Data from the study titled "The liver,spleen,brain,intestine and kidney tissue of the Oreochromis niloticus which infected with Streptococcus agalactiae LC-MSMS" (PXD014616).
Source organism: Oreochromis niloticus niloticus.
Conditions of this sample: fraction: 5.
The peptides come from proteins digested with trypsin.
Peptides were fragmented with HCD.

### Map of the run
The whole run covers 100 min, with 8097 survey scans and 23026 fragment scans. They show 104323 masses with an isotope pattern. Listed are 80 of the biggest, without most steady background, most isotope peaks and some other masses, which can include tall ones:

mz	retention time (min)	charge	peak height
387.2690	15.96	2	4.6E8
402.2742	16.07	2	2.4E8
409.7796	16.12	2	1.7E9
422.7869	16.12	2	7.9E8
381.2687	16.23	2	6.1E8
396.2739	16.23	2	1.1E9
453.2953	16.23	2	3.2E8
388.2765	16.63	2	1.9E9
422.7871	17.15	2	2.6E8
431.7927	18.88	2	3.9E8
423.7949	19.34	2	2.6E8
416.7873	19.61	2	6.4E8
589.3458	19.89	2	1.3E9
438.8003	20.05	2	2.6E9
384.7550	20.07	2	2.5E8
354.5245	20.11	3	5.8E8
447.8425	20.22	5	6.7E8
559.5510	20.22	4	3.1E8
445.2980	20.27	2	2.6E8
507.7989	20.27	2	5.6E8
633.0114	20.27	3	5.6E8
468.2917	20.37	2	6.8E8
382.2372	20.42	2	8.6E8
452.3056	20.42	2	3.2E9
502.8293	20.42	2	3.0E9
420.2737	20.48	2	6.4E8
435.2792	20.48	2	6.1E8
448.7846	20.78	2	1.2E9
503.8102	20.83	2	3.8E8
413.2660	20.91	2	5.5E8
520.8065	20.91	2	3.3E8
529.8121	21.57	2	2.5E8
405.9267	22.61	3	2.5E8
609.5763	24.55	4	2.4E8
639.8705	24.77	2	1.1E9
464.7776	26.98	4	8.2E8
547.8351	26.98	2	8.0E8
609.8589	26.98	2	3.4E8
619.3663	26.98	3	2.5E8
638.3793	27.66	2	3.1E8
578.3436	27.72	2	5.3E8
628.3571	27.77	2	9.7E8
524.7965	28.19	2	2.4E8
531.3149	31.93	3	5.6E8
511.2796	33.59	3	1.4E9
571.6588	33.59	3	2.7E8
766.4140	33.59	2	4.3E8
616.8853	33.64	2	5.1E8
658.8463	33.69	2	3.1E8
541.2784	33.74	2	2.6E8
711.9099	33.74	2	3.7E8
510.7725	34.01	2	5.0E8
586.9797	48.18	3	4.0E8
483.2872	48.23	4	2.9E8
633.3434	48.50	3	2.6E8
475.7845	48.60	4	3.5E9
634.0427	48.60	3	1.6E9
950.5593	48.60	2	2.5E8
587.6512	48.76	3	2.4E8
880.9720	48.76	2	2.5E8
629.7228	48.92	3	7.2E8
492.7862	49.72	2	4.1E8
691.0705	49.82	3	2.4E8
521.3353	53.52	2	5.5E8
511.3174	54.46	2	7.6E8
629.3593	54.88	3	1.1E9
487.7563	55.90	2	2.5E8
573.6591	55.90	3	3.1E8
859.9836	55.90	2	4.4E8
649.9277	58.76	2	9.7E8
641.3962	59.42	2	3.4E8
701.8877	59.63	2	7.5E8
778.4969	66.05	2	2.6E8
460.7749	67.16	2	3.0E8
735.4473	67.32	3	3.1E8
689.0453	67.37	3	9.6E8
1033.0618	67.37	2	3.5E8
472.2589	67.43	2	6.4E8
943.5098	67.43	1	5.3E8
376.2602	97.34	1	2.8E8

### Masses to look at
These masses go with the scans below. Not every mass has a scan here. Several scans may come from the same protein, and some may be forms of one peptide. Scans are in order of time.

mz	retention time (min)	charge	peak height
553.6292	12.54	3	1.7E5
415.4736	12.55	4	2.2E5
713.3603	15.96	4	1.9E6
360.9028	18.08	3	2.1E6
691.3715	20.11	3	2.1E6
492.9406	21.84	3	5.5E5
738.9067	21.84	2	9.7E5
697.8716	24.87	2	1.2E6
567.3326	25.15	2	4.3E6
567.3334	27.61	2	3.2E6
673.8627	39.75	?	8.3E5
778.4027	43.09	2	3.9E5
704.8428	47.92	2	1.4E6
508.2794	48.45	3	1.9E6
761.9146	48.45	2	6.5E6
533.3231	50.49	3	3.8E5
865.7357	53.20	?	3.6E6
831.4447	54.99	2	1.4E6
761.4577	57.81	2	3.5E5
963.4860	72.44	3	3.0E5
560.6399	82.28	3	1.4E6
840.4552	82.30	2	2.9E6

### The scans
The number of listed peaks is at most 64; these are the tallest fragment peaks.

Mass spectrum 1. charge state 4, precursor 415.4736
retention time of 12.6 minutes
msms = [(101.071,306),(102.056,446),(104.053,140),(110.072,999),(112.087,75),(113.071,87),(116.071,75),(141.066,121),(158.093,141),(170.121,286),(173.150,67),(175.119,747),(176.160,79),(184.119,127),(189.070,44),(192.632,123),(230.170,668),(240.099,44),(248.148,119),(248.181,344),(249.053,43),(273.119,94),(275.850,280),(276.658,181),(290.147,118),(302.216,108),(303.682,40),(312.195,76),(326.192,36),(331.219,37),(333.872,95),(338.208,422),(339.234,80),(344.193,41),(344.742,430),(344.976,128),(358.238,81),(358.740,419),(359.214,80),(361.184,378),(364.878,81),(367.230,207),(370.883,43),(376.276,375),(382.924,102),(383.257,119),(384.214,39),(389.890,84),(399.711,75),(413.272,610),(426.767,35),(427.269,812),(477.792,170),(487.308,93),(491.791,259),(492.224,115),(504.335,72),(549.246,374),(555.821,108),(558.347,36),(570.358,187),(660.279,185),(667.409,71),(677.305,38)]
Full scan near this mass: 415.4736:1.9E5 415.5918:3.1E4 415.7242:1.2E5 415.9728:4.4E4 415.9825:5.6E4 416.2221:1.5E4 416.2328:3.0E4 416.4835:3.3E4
Rank 1: (tmt)-EK(tmt)HEQGMADR
Chance of being right: 0.99
Close rivals: n/a
Peak identities: 175.119 y1, 290.147 y2, 361.184 y3, 492.224 y4, 549.246 y5, 677.305 y6, 359.214 b1, 358.740 b2++, 427.269 b3++, 491.791 b4++, 555.821 b5++, 370.883 b5+++, 389.890 b6+++, 158.093 y1-NH3, 273.119 y2-NH3, 660.279 y6-NH3, 331.219 a1, 189.070 int(GM), 101.071 Imm-Q, 102.056 Imm-E, 104.053 Imm-M, 110.072 Imm-H, 112.087 Imm-R-NH3, 230.170 cleaved tag

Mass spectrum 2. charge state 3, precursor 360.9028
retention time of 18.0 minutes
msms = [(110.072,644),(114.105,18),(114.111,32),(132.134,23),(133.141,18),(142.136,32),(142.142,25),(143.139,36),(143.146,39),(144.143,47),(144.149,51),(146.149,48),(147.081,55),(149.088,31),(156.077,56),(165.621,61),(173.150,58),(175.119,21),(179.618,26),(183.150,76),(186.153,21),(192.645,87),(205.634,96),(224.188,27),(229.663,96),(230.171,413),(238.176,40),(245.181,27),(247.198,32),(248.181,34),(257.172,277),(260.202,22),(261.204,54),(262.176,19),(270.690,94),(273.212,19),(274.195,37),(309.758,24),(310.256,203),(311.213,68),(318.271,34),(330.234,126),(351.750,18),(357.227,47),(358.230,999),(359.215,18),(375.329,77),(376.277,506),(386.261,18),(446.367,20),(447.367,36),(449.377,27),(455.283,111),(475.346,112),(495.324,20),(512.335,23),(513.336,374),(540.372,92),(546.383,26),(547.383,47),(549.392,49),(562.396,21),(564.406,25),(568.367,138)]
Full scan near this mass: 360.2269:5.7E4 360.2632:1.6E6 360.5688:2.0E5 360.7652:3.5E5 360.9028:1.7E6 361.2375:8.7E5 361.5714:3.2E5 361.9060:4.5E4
Rank 1: no peptide assigned

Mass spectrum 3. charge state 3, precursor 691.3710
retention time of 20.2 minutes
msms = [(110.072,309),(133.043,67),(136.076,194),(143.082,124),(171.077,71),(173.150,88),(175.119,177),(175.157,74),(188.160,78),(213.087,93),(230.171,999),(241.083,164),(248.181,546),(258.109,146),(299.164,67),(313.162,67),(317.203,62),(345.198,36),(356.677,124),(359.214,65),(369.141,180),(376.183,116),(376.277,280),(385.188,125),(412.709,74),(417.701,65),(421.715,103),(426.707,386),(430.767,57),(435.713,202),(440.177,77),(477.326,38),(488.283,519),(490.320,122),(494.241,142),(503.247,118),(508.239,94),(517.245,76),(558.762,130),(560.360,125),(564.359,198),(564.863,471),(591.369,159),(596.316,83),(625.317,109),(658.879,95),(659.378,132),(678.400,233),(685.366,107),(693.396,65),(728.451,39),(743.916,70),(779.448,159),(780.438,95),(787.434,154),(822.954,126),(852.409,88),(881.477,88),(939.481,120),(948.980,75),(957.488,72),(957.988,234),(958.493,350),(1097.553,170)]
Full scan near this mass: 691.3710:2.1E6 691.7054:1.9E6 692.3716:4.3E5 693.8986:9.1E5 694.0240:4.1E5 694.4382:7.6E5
Rank 1: (tmt)-SGK(tmt)EDSETSESTK(tmt)
Chance of being right: 0.99
Close rivals: n/a
Peak identities: 376.277 y1, 477.326 y2, 564.359 y3, 693.396 y4, 780.438 y5, 881.477 y6, 1097.553 y8, 317.203 b1, 430.767 b4++, 488.283 b5++, 596.316 b7++, 685.366 prec-H2O+++, 230.171 cleaved tag

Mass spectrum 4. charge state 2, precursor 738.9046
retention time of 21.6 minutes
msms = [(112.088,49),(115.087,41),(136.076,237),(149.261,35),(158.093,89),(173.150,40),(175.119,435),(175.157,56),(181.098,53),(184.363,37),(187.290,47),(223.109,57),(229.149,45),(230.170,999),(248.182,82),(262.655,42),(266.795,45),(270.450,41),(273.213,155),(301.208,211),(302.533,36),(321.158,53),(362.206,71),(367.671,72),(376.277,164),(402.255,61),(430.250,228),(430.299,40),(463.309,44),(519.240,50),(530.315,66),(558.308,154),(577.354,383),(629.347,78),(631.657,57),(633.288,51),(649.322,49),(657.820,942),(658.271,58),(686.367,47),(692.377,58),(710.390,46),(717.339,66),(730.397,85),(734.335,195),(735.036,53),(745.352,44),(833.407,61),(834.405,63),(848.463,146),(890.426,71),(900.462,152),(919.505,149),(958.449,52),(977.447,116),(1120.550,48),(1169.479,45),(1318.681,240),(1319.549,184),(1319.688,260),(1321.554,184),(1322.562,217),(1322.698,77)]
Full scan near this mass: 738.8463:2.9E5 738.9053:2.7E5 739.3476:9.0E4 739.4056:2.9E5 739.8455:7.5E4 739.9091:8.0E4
Rank 1: (tmt)-AEQAGVDNSK(tmt)
Chance of being right: 0.99
Close rivals: n/a
Peak identities: 376.277 y1, 463.309 y2, 577.354 y3, 692.377 y4, 848.463 y6, 919.505 y7, 301.208 b1, 430.250 b2, 558.308 b3, 629.347 b4, 686.367 b5, 900.462 b7, 273.213 a1, 402.255 a2, 530.315 a3, 730.397 prec-NH3++, 230.170 cleaved tag

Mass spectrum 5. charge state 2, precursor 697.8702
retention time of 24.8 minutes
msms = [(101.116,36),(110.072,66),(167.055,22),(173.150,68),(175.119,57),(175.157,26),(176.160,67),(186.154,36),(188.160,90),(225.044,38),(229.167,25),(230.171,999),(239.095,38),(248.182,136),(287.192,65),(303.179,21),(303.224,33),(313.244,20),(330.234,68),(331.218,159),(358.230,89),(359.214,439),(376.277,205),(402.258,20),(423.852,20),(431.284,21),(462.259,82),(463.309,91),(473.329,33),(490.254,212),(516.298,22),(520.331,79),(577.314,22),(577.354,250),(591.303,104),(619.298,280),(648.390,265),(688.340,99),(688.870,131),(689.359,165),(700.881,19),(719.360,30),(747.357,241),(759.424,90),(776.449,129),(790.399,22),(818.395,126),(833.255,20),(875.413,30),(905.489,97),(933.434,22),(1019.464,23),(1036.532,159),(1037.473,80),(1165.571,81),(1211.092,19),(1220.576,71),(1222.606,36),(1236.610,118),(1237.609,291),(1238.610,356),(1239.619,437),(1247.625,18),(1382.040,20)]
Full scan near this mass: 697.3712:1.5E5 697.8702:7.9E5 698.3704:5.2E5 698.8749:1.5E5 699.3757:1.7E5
Rank 1: (tmt)-EMEQAGGSK(tmt)
Chance of being right: 0.99
Close rivals: n/a
Peak identities: 376.277 y1, 463.309 y2, 520.331 y3, 577.354 y4, 648.390 y5, 776.449 y6, 905.489 y7, 1036.532 y8, 359.214 b1, 490.254 b2, 619.298 b3, 747.357 b4, 818.395 b5, 875.413 b6, 1019.464 b8, 759.424 y6-NH3, 331.218 a1, 462.259 a2, 591.303 a3, 719.360 a4, 790.399 a5, 688.870 prec-H2O++, 689.359 prec-NH3++, 230.171 cleaved tag

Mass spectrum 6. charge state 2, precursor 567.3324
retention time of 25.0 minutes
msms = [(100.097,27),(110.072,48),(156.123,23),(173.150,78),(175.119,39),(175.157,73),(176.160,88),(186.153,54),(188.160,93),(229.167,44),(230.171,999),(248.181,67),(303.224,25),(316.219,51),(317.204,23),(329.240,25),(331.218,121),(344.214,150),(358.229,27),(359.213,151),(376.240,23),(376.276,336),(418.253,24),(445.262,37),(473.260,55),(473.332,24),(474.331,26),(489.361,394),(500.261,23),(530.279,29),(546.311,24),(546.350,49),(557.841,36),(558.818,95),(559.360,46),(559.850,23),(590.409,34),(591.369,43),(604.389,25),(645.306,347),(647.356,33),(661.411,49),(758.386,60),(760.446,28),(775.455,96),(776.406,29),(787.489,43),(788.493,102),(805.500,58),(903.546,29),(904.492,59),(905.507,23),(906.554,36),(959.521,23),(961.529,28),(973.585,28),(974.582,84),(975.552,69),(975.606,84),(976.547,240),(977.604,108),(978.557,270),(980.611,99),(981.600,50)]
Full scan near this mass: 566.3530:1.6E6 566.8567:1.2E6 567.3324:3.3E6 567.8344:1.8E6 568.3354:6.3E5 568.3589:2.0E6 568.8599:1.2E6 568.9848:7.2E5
Rank 1: (tmt)-GGADDLK(tmt)
Chance of being right: 0.40
Close rivals: n/a
Peak identities: 376.276 y1, 489.361 y2, 604.389 y3, 344.214 b2, 530.279 b4, 645.306 b5, 758.386 b6, 316.219 a2, 558.818 prec-NH3++, 230.171 cleaved tag

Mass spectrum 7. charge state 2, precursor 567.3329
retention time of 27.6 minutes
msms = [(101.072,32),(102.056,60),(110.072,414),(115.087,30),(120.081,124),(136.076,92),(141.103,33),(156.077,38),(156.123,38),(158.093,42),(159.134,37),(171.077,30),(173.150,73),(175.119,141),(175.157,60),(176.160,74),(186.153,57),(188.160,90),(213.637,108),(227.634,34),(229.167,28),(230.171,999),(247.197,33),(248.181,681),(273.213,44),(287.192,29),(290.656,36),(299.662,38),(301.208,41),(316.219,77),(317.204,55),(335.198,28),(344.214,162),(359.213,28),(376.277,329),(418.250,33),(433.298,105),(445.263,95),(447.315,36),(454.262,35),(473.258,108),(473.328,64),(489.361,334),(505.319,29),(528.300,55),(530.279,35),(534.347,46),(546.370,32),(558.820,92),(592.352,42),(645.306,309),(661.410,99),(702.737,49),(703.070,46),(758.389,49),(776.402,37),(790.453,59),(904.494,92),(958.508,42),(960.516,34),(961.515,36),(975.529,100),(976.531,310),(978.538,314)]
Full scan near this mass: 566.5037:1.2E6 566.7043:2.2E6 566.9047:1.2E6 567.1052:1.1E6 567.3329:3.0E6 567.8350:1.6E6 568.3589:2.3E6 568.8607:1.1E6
Rank 1: (tmt)-GGADDLK(tmt)
Chance of being right: 0.45
Close rivals: n/a
Peak identities: 376.277 y1, 489.361 y2, 790.453 y5, 287.192 b1, 344.214 b2, 530.279 b4, 645.306 b5, 758.389 b6, 316.219 a2, 558.820 prec-NH3++, 230.171 cleaved tag

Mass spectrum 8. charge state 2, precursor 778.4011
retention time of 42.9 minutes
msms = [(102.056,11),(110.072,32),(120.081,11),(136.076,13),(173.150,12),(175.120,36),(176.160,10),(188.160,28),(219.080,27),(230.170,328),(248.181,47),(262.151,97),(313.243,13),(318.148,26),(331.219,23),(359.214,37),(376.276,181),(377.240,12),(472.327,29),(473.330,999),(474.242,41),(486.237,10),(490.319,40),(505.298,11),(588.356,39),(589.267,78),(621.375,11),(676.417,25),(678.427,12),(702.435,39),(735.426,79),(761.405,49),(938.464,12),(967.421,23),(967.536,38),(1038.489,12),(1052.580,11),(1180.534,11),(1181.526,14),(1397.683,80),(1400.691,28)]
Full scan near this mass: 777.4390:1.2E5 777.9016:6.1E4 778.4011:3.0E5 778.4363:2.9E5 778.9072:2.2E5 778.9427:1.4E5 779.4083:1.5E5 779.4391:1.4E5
Rank 1: (tmt)-EDDSGFSVNK(tmt)
Chance of being right: 0.90
Close rivals: n/a
Peak identities: 376.276 y1, 490.319 y2, 676.417 y4, 967.536 y7, 359.214 b1, 474.242 b2, 589.267 b3, 967.421 b7, 1180.534 b9, 331.219 a1, 102.056 Imm-E, 120.081 Imm-F, 230.170 cleaved tag

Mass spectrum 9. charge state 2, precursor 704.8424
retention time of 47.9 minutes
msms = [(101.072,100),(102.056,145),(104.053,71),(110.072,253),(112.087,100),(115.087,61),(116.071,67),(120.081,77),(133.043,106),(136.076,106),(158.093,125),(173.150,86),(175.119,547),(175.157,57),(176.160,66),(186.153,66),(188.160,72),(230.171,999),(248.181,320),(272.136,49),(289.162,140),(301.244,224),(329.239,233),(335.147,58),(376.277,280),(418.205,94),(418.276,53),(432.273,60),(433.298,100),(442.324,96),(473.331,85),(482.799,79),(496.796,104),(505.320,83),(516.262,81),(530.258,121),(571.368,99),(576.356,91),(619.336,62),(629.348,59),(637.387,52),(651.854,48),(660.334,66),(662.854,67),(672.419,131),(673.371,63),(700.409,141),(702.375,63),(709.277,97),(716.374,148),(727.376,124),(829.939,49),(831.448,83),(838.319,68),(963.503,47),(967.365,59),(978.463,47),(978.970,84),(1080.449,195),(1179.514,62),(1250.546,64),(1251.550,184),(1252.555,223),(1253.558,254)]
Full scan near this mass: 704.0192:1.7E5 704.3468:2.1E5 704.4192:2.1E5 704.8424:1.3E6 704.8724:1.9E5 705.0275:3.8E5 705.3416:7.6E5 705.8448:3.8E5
Rank 1: (tmt)-VLEEMC(cam)GGER
Chance of being right: 0.99
Close rivals: n/a
Peak identities: 175.119 y1, 418.205 y4, 709.277 y6, 838.319 y7, 967.365 y8, 1080.449 y9, 329.239 b1, 442.324 b2, 571.368 b3, 700.409 b4, 831.448 b5, 158.093 y1-NH3, 301.244 a1, 672.419 a4, 102.056 Imm-E, 104.053 Imm-M, 112.087 Imm-R-NH3, 133.043 Imm-C(cam), 230.171 cleaved tag

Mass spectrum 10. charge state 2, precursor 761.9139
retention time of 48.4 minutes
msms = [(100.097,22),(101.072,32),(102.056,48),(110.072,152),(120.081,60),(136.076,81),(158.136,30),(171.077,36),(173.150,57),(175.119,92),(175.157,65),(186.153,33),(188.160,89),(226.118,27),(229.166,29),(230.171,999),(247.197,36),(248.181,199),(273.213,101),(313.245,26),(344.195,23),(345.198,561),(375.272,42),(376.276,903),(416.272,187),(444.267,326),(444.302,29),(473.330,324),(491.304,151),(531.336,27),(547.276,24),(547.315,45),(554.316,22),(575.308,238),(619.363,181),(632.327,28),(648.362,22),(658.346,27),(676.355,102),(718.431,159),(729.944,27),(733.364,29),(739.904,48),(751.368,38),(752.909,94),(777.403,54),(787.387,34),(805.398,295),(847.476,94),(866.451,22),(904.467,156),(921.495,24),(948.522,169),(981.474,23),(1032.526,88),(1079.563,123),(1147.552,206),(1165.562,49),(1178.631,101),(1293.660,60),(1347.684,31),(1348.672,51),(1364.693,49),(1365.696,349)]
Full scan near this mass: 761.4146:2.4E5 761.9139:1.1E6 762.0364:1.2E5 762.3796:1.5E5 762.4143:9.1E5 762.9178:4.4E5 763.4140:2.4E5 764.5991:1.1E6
Rank 1: (tmt)-DVMTEVQDK(tmt)
Chance of being right: 0.99
Close rivals: n/a
Peak identities: 376.276 y1, 491.304 y2, 619.363 y3, 718.431 y4, 847.476 y5, 948.522 y6, 1079.563 y7, 1178.631 y8, 345.198 b1, 444.267 b2, 575.308 b3, 676.355 b4, 805.398 b5, 904.467 b6, 1032.526 b7, 1147.552 b8, 658.346 b4-H2O, 787.387 b5-H2O, 416.272 a2, 547.315 a3, 648.362 a4, 777.403 a5, 752.909 prec-H2O++, 101.072 Imm-Q, 102.056 Imm-E, 230.171 cleaved tag

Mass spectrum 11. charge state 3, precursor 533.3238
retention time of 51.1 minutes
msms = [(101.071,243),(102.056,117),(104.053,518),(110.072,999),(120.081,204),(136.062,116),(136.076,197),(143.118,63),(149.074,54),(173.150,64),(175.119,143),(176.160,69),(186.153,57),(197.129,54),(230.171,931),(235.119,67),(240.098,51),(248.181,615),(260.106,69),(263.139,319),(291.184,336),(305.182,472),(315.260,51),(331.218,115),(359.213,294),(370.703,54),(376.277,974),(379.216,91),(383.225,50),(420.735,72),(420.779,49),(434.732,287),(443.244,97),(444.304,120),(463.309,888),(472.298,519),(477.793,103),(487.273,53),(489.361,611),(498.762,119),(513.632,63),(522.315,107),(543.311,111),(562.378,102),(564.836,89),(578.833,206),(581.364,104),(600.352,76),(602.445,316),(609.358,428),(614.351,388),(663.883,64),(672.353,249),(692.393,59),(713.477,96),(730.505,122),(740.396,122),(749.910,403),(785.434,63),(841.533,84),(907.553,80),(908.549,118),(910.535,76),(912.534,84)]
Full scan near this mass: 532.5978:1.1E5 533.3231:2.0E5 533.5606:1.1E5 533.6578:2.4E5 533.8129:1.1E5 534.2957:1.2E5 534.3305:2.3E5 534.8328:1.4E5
Rank 1: (tmt)-EIHMQQLLK(tmt)
Chance of being right: 0.99
Close rivals: n/a
Peak identities: 376.277 y1, 489.361 y2, 602.445 y3, 730.505 y4, 359.213 b1, 472.298 b2, 609.358 b3, 305.182 b3++, 740.396 b4, 370.703 b4++, 434.732 b5++, 498.762 b6++, 713.477 y4-NH3, 841.533 y5-NH3, 331.218 a1, 444.304 a2, 581.364 a3, 260.106 int(MQ), 101.071 Imm-Q, 102.056 Imm-E, 104.053 Imm-M, 110.072 Imm-H, 230.171 cleaved tag

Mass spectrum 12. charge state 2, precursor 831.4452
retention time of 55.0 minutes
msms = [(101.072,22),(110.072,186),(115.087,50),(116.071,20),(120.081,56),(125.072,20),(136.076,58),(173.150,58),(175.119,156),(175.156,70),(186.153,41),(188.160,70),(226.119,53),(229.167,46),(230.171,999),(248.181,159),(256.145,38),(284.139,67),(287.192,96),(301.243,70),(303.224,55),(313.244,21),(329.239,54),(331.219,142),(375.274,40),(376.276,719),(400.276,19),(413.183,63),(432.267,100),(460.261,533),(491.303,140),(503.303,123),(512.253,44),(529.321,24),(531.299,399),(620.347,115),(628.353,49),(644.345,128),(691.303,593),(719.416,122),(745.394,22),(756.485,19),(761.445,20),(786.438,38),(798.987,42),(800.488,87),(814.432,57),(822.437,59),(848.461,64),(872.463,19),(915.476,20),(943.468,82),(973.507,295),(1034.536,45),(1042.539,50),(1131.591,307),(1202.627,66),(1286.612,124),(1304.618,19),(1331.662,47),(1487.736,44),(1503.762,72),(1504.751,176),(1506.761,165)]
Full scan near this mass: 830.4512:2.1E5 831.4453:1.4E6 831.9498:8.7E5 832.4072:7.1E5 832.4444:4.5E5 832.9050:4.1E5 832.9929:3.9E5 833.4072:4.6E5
Rank 1: (tmt)-TEAPWEVEDK(tmt)
Chance of being right: 0.99
Close rivals: n/a
Peak identities: 376.276 y1, 491.303 y2, 620.347 y3, 719.416 y4, 848.461 y5, 1034.536 y6, 1131.591 y7, 1202.627 y8, 1331.662 y9, 331.219 b1, 460.261 b2, 531.299 b3, 628.353 b4, 814.432 b5, 943.468 b6, 1042.539 b7, 1286.612 b9, 303.224 a1, 432.267 a2, 503.303 a3, 786.438 a5, 915.476 a6, 822.437 prec-H2O++, 256.145 int(PW-CO), 284.139 int(PW), 413.183 int(PWE), 512.253 int(PWEV), 230.171 cleaved tag
Likely also present: (tmt)-GLEDTLDPQMC(cam)R [z=2] - 175.119 y1, 400.276 b2, 529.321 b3, 644.345 b4, 691.303 y5, 745.394 b5, 973.507 b7

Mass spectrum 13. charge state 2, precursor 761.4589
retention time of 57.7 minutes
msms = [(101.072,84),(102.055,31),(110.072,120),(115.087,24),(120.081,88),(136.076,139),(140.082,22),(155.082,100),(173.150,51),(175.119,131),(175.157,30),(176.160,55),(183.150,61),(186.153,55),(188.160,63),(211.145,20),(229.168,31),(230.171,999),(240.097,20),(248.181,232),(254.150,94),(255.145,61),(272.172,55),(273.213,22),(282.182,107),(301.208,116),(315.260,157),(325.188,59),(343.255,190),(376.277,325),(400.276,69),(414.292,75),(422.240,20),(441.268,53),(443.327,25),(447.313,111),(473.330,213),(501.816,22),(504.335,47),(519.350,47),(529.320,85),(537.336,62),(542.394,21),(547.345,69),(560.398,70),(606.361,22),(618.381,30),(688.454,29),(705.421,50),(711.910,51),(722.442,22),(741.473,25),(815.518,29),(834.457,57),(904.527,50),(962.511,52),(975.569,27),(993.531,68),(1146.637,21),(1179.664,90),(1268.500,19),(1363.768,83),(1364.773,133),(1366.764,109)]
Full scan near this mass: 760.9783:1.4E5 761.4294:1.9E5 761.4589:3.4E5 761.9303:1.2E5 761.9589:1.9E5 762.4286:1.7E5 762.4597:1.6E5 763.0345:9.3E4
Rank 1: (tmt)-IGFASEQLAK(tmt)
Chance of being right: 0.99
Close rivals: n/a
Peak identities: 376.277 y1, 447.313 y2, 560.398 y3, 688.454 y4, 904.527 y6, 975.569 y7, 1179.664 y9, 343.255 b1, 400.276 b2, 547.345 b3, 618.381 b4, 834.457 b6, 962.511 b7, 1146.637 b9, 315.260 a1, 519.350 a3, 101.072 Imm-Q, 102.055 Imm-E, 120.081 Imm-F, 230.171 cleaved tag

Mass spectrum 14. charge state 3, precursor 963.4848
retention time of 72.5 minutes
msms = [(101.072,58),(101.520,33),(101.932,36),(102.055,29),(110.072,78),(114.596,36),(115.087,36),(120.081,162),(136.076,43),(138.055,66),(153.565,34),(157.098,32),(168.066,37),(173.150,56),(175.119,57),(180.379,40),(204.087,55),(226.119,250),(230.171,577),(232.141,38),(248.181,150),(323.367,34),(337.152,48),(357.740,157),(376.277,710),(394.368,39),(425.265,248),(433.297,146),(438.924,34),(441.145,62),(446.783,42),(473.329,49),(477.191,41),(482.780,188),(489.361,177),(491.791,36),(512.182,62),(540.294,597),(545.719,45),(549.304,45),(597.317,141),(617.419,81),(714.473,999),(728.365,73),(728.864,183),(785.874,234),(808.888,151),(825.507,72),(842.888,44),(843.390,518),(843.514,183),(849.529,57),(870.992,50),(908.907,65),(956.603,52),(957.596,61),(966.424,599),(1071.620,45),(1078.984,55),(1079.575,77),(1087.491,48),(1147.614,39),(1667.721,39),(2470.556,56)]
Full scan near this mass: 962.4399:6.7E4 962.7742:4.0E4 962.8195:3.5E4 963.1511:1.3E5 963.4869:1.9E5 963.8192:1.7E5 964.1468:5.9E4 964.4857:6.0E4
Rank 1: (tmt)-K(tmt)FDDDNFDDDMDIEPQLK(tmt) isolated at M+1
Chance of being right: 0.99
Close rivals: n/a
Peak identities: 376.277 y1, 489.361 y2, 617.419 y3, 714.473 y4, 357.740 y4++, 843.514 y5, 956.603 y6, 1071.620 y7, 849.529 b3, 425.265 b3++, 482.780 b4++, 1079.575 b5, 540.294 b5++, 597.317 b6++, 728.365 b8++, 785.874 b9++, 843.390 b10++, 908.907 b11++, 966.424 b12++, 1087.491 b14++, 825.507 y5-H2O, 1078.984 b14-NH3++, 226.119 int(PQ), 101.072 Imm-Q, 102.055 Imm-E, 120.081 Imm-F, 230.171 cleaved tag, 728.864 b8++ isotope

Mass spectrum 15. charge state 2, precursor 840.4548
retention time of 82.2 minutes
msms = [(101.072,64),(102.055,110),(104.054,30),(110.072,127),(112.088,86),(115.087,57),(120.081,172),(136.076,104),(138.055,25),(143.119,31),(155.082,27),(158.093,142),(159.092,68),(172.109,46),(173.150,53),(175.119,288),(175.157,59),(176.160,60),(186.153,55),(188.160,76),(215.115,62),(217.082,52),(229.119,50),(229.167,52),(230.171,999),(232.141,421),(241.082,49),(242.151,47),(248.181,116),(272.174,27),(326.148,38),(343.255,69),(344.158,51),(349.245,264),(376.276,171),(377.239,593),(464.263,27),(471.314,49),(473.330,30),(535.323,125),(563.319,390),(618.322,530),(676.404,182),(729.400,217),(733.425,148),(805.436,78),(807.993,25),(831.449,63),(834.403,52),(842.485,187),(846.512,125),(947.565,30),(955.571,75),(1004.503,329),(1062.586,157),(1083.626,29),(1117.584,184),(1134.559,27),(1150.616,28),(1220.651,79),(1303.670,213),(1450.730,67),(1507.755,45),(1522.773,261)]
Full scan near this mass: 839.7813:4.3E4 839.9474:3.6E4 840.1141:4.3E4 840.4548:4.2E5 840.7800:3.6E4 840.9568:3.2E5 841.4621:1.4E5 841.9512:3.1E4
Rank 1: (tmt)-FWIGLTDSAVEGR
Chance of being right: 0.99
Close rivals: n/a
Peak identities: 175.119 y1, 232.141 y2, 618.322 y6, 834.403 y8, 1004.503 y10, 1117.584 y11, 1303.670 y12, 377.239 b1, 563.319 b2, 676.404 b3, 733.425 b4, 846.512 b5, 947.565 b6, 1062.586 b7, 1220.651 b9, 158.093 y1-NH3, 215.115 y2-NH3, 344.158 y3-NH3, 349.245 a1, 535.323 a2, 831.449 prec-H2O++, 217.082 int(TD), 229.119 int(VE), 102.055 Imm-E, 112.088 Imm-R-NH3, 120.081 Imm-F, 159.092 Imm-W, 230.171 cleaved tag

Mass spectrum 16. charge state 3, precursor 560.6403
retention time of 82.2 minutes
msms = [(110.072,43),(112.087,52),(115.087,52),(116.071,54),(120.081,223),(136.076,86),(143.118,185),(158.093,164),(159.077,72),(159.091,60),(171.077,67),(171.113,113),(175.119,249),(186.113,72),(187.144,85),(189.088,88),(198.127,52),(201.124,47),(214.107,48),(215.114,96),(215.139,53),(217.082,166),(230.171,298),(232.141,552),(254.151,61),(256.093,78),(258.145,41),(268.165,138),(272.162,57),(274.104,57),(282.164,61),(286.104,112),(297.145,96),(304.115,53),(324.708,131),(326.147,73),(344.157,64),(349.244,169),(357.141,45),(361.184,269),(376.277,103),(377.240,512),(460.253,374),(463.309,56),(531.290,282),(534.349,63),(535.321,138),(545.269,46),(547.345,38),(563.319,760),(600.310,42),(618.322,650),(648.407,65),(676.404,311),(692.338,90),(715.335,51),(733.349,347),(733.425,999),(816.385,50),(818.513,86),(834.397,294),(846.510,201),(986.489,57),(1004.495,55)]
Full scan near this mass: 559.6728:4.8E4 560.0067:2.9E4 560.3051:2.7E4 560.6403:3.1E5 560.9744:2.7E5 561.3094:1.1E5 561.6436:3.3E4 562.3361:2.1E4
The same neutral mass as scan 15, at another charge and at about the same time. Shared peaks include scan 15's b3, b4, b5, y1, y2, y6, y8 and y10.
Rank 1: (tmt)-FWIGLTDSAVEGR
Chance of being right: 0.99
Close rivals: n/a
Peak identities: 175.119 y1, 232.141 y2, 361.184 y3, 460.253 y4, 531.290 y5, 618.322 y6, 733.349 y7, 834.397 y8, 1004.495 y10, 377.240 b1, 563.319 b2, 676.404 b3, 733.425 b4, 846.510 b5, 158.093 y1-NH3, 215.114 y2-NH3, 344.157 y3-NH3, 600.310 y6-H2O, 715.335 y7-H2O, 816.385 y8-H2O, 986.489 y10-H2O, 349.244 a1, 535.321 a2, 648.407 a3, 818.513 a5, 143.118 int(IG-CO), 159.077 int(SA), 171.113 int(IG), 187.144 int(LT-CO), 189.088 int(TD-CO), 215.139 int(LT), 217.082 int(TD), 254.151 int(GLT-H2O), 256.093 int(DSA-H2O), 258.145 int(SAV), 272.162 int(GLT), 274.104 int(DSA), 286.104 int(TDS-H2O), 304.115 int(TDS), 112.087 Imm-R-NH3, 120.081 Imm-F, 159.091 Imm-W, 230.171 cleaved tag

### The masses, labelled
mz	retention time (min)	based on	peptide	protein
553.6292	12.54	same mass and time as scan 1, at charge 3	(tmt)-EK(tmt)HEQGMADR	pbxip1b
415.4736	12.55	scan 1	(tmt)-EK(tmt)HEQGMADR	pbxip1b
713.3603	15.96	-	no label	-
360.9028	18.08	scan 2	no label	-
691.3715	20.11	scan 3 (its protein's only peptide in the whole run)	(tmt)-SGK(tmt)EDSETSESTK(tmt)	CDC16 (rests on one peptide)
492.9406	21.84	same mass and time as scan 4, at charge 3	(tmt)-AEQAGVDNSK(tmt)	pbxip1b
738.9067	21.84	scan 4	(tmt)-AEQAGVDNSK(tmt)	pbxip1b
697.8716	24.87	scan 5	(tmt)-EMEQAGGSK(tmt)	RRP12
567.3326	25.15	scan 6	(tmt)-GGADDLK(tmt) (only a guess)	a variant or close relative of C-type lectin domain-containing protein (I3JBU1), if the peptide is right
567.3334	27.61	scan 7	(tmt)-GGADDLK(tmt) (only a guess)	a variant or close relative of C-type lectin domain-containing protein (I3JBU1), if the peptide is right
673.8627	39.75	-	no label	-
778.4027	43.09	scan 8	(tmt)-EDDSGFSVNK(tmt)	pbxip1b
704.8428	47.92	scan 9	(tmt)-VLEEMC(cam)GGER	RRP12
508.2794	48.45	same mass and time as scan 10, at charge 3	(tmt)-DVMTEVQDK(tmt)	C-type lectin domain-containing protein (I3JBU1)
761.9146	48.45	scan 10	(tmt)-DVMTEVQDK(tmt)	C-type lectin domain-containing protein (I3JBU1)
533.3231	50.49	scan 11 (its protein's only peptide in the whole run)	(tmt)-EIHMQQLLK(tmt)	PLCB3 (rests on one peptide)
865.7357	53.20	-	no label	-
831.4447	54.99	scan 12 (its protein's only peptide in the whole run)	(tmt)-TEAPWEVEDK(tmt)	abcc3 (rests on one peptide)
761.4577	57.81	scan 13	(tmt)-IGFASEQLAK(tmt)	TUSC3
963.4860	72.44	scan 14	(tmt)-K(tmt)FDDDNFDDDMDIEPQLK(tmt) isolated at M+1	RRP12
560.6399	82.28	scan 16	(tmt)-FWIGLTDSAVEGR	C-type lectin domain-containing protein (I3JBU1)
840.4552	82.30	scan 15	(tmt)-FWIGLTDSAVEGR	C-type lectin domain-containing protein (I3JBU1)

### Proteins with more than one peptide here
- Scans 1, 4 and 8: 3 peptides of Pre-B-cell leukemia homeobox interacting protein 1b (pbxip1b, A0A669DNJ2). These scans cover residues 252-261, 506-515 and 832-841 of its 932 residues.
- Scans 5, 9 and 14: 3 peptides of Ribosomal RNA processing 12 homolog (RRP12, I3JSX8). These scans cover residues 290-298, 794-803 and 1185-1202 of its 1288 residues.
- Scans 10, 15 and 16: 2 peptides of C-type lectin domain-containing protein (LOC112841645, I3JBU1). These scans cover residues 159-180 of its 255 residues. Scans 6 and 7 may belong here too.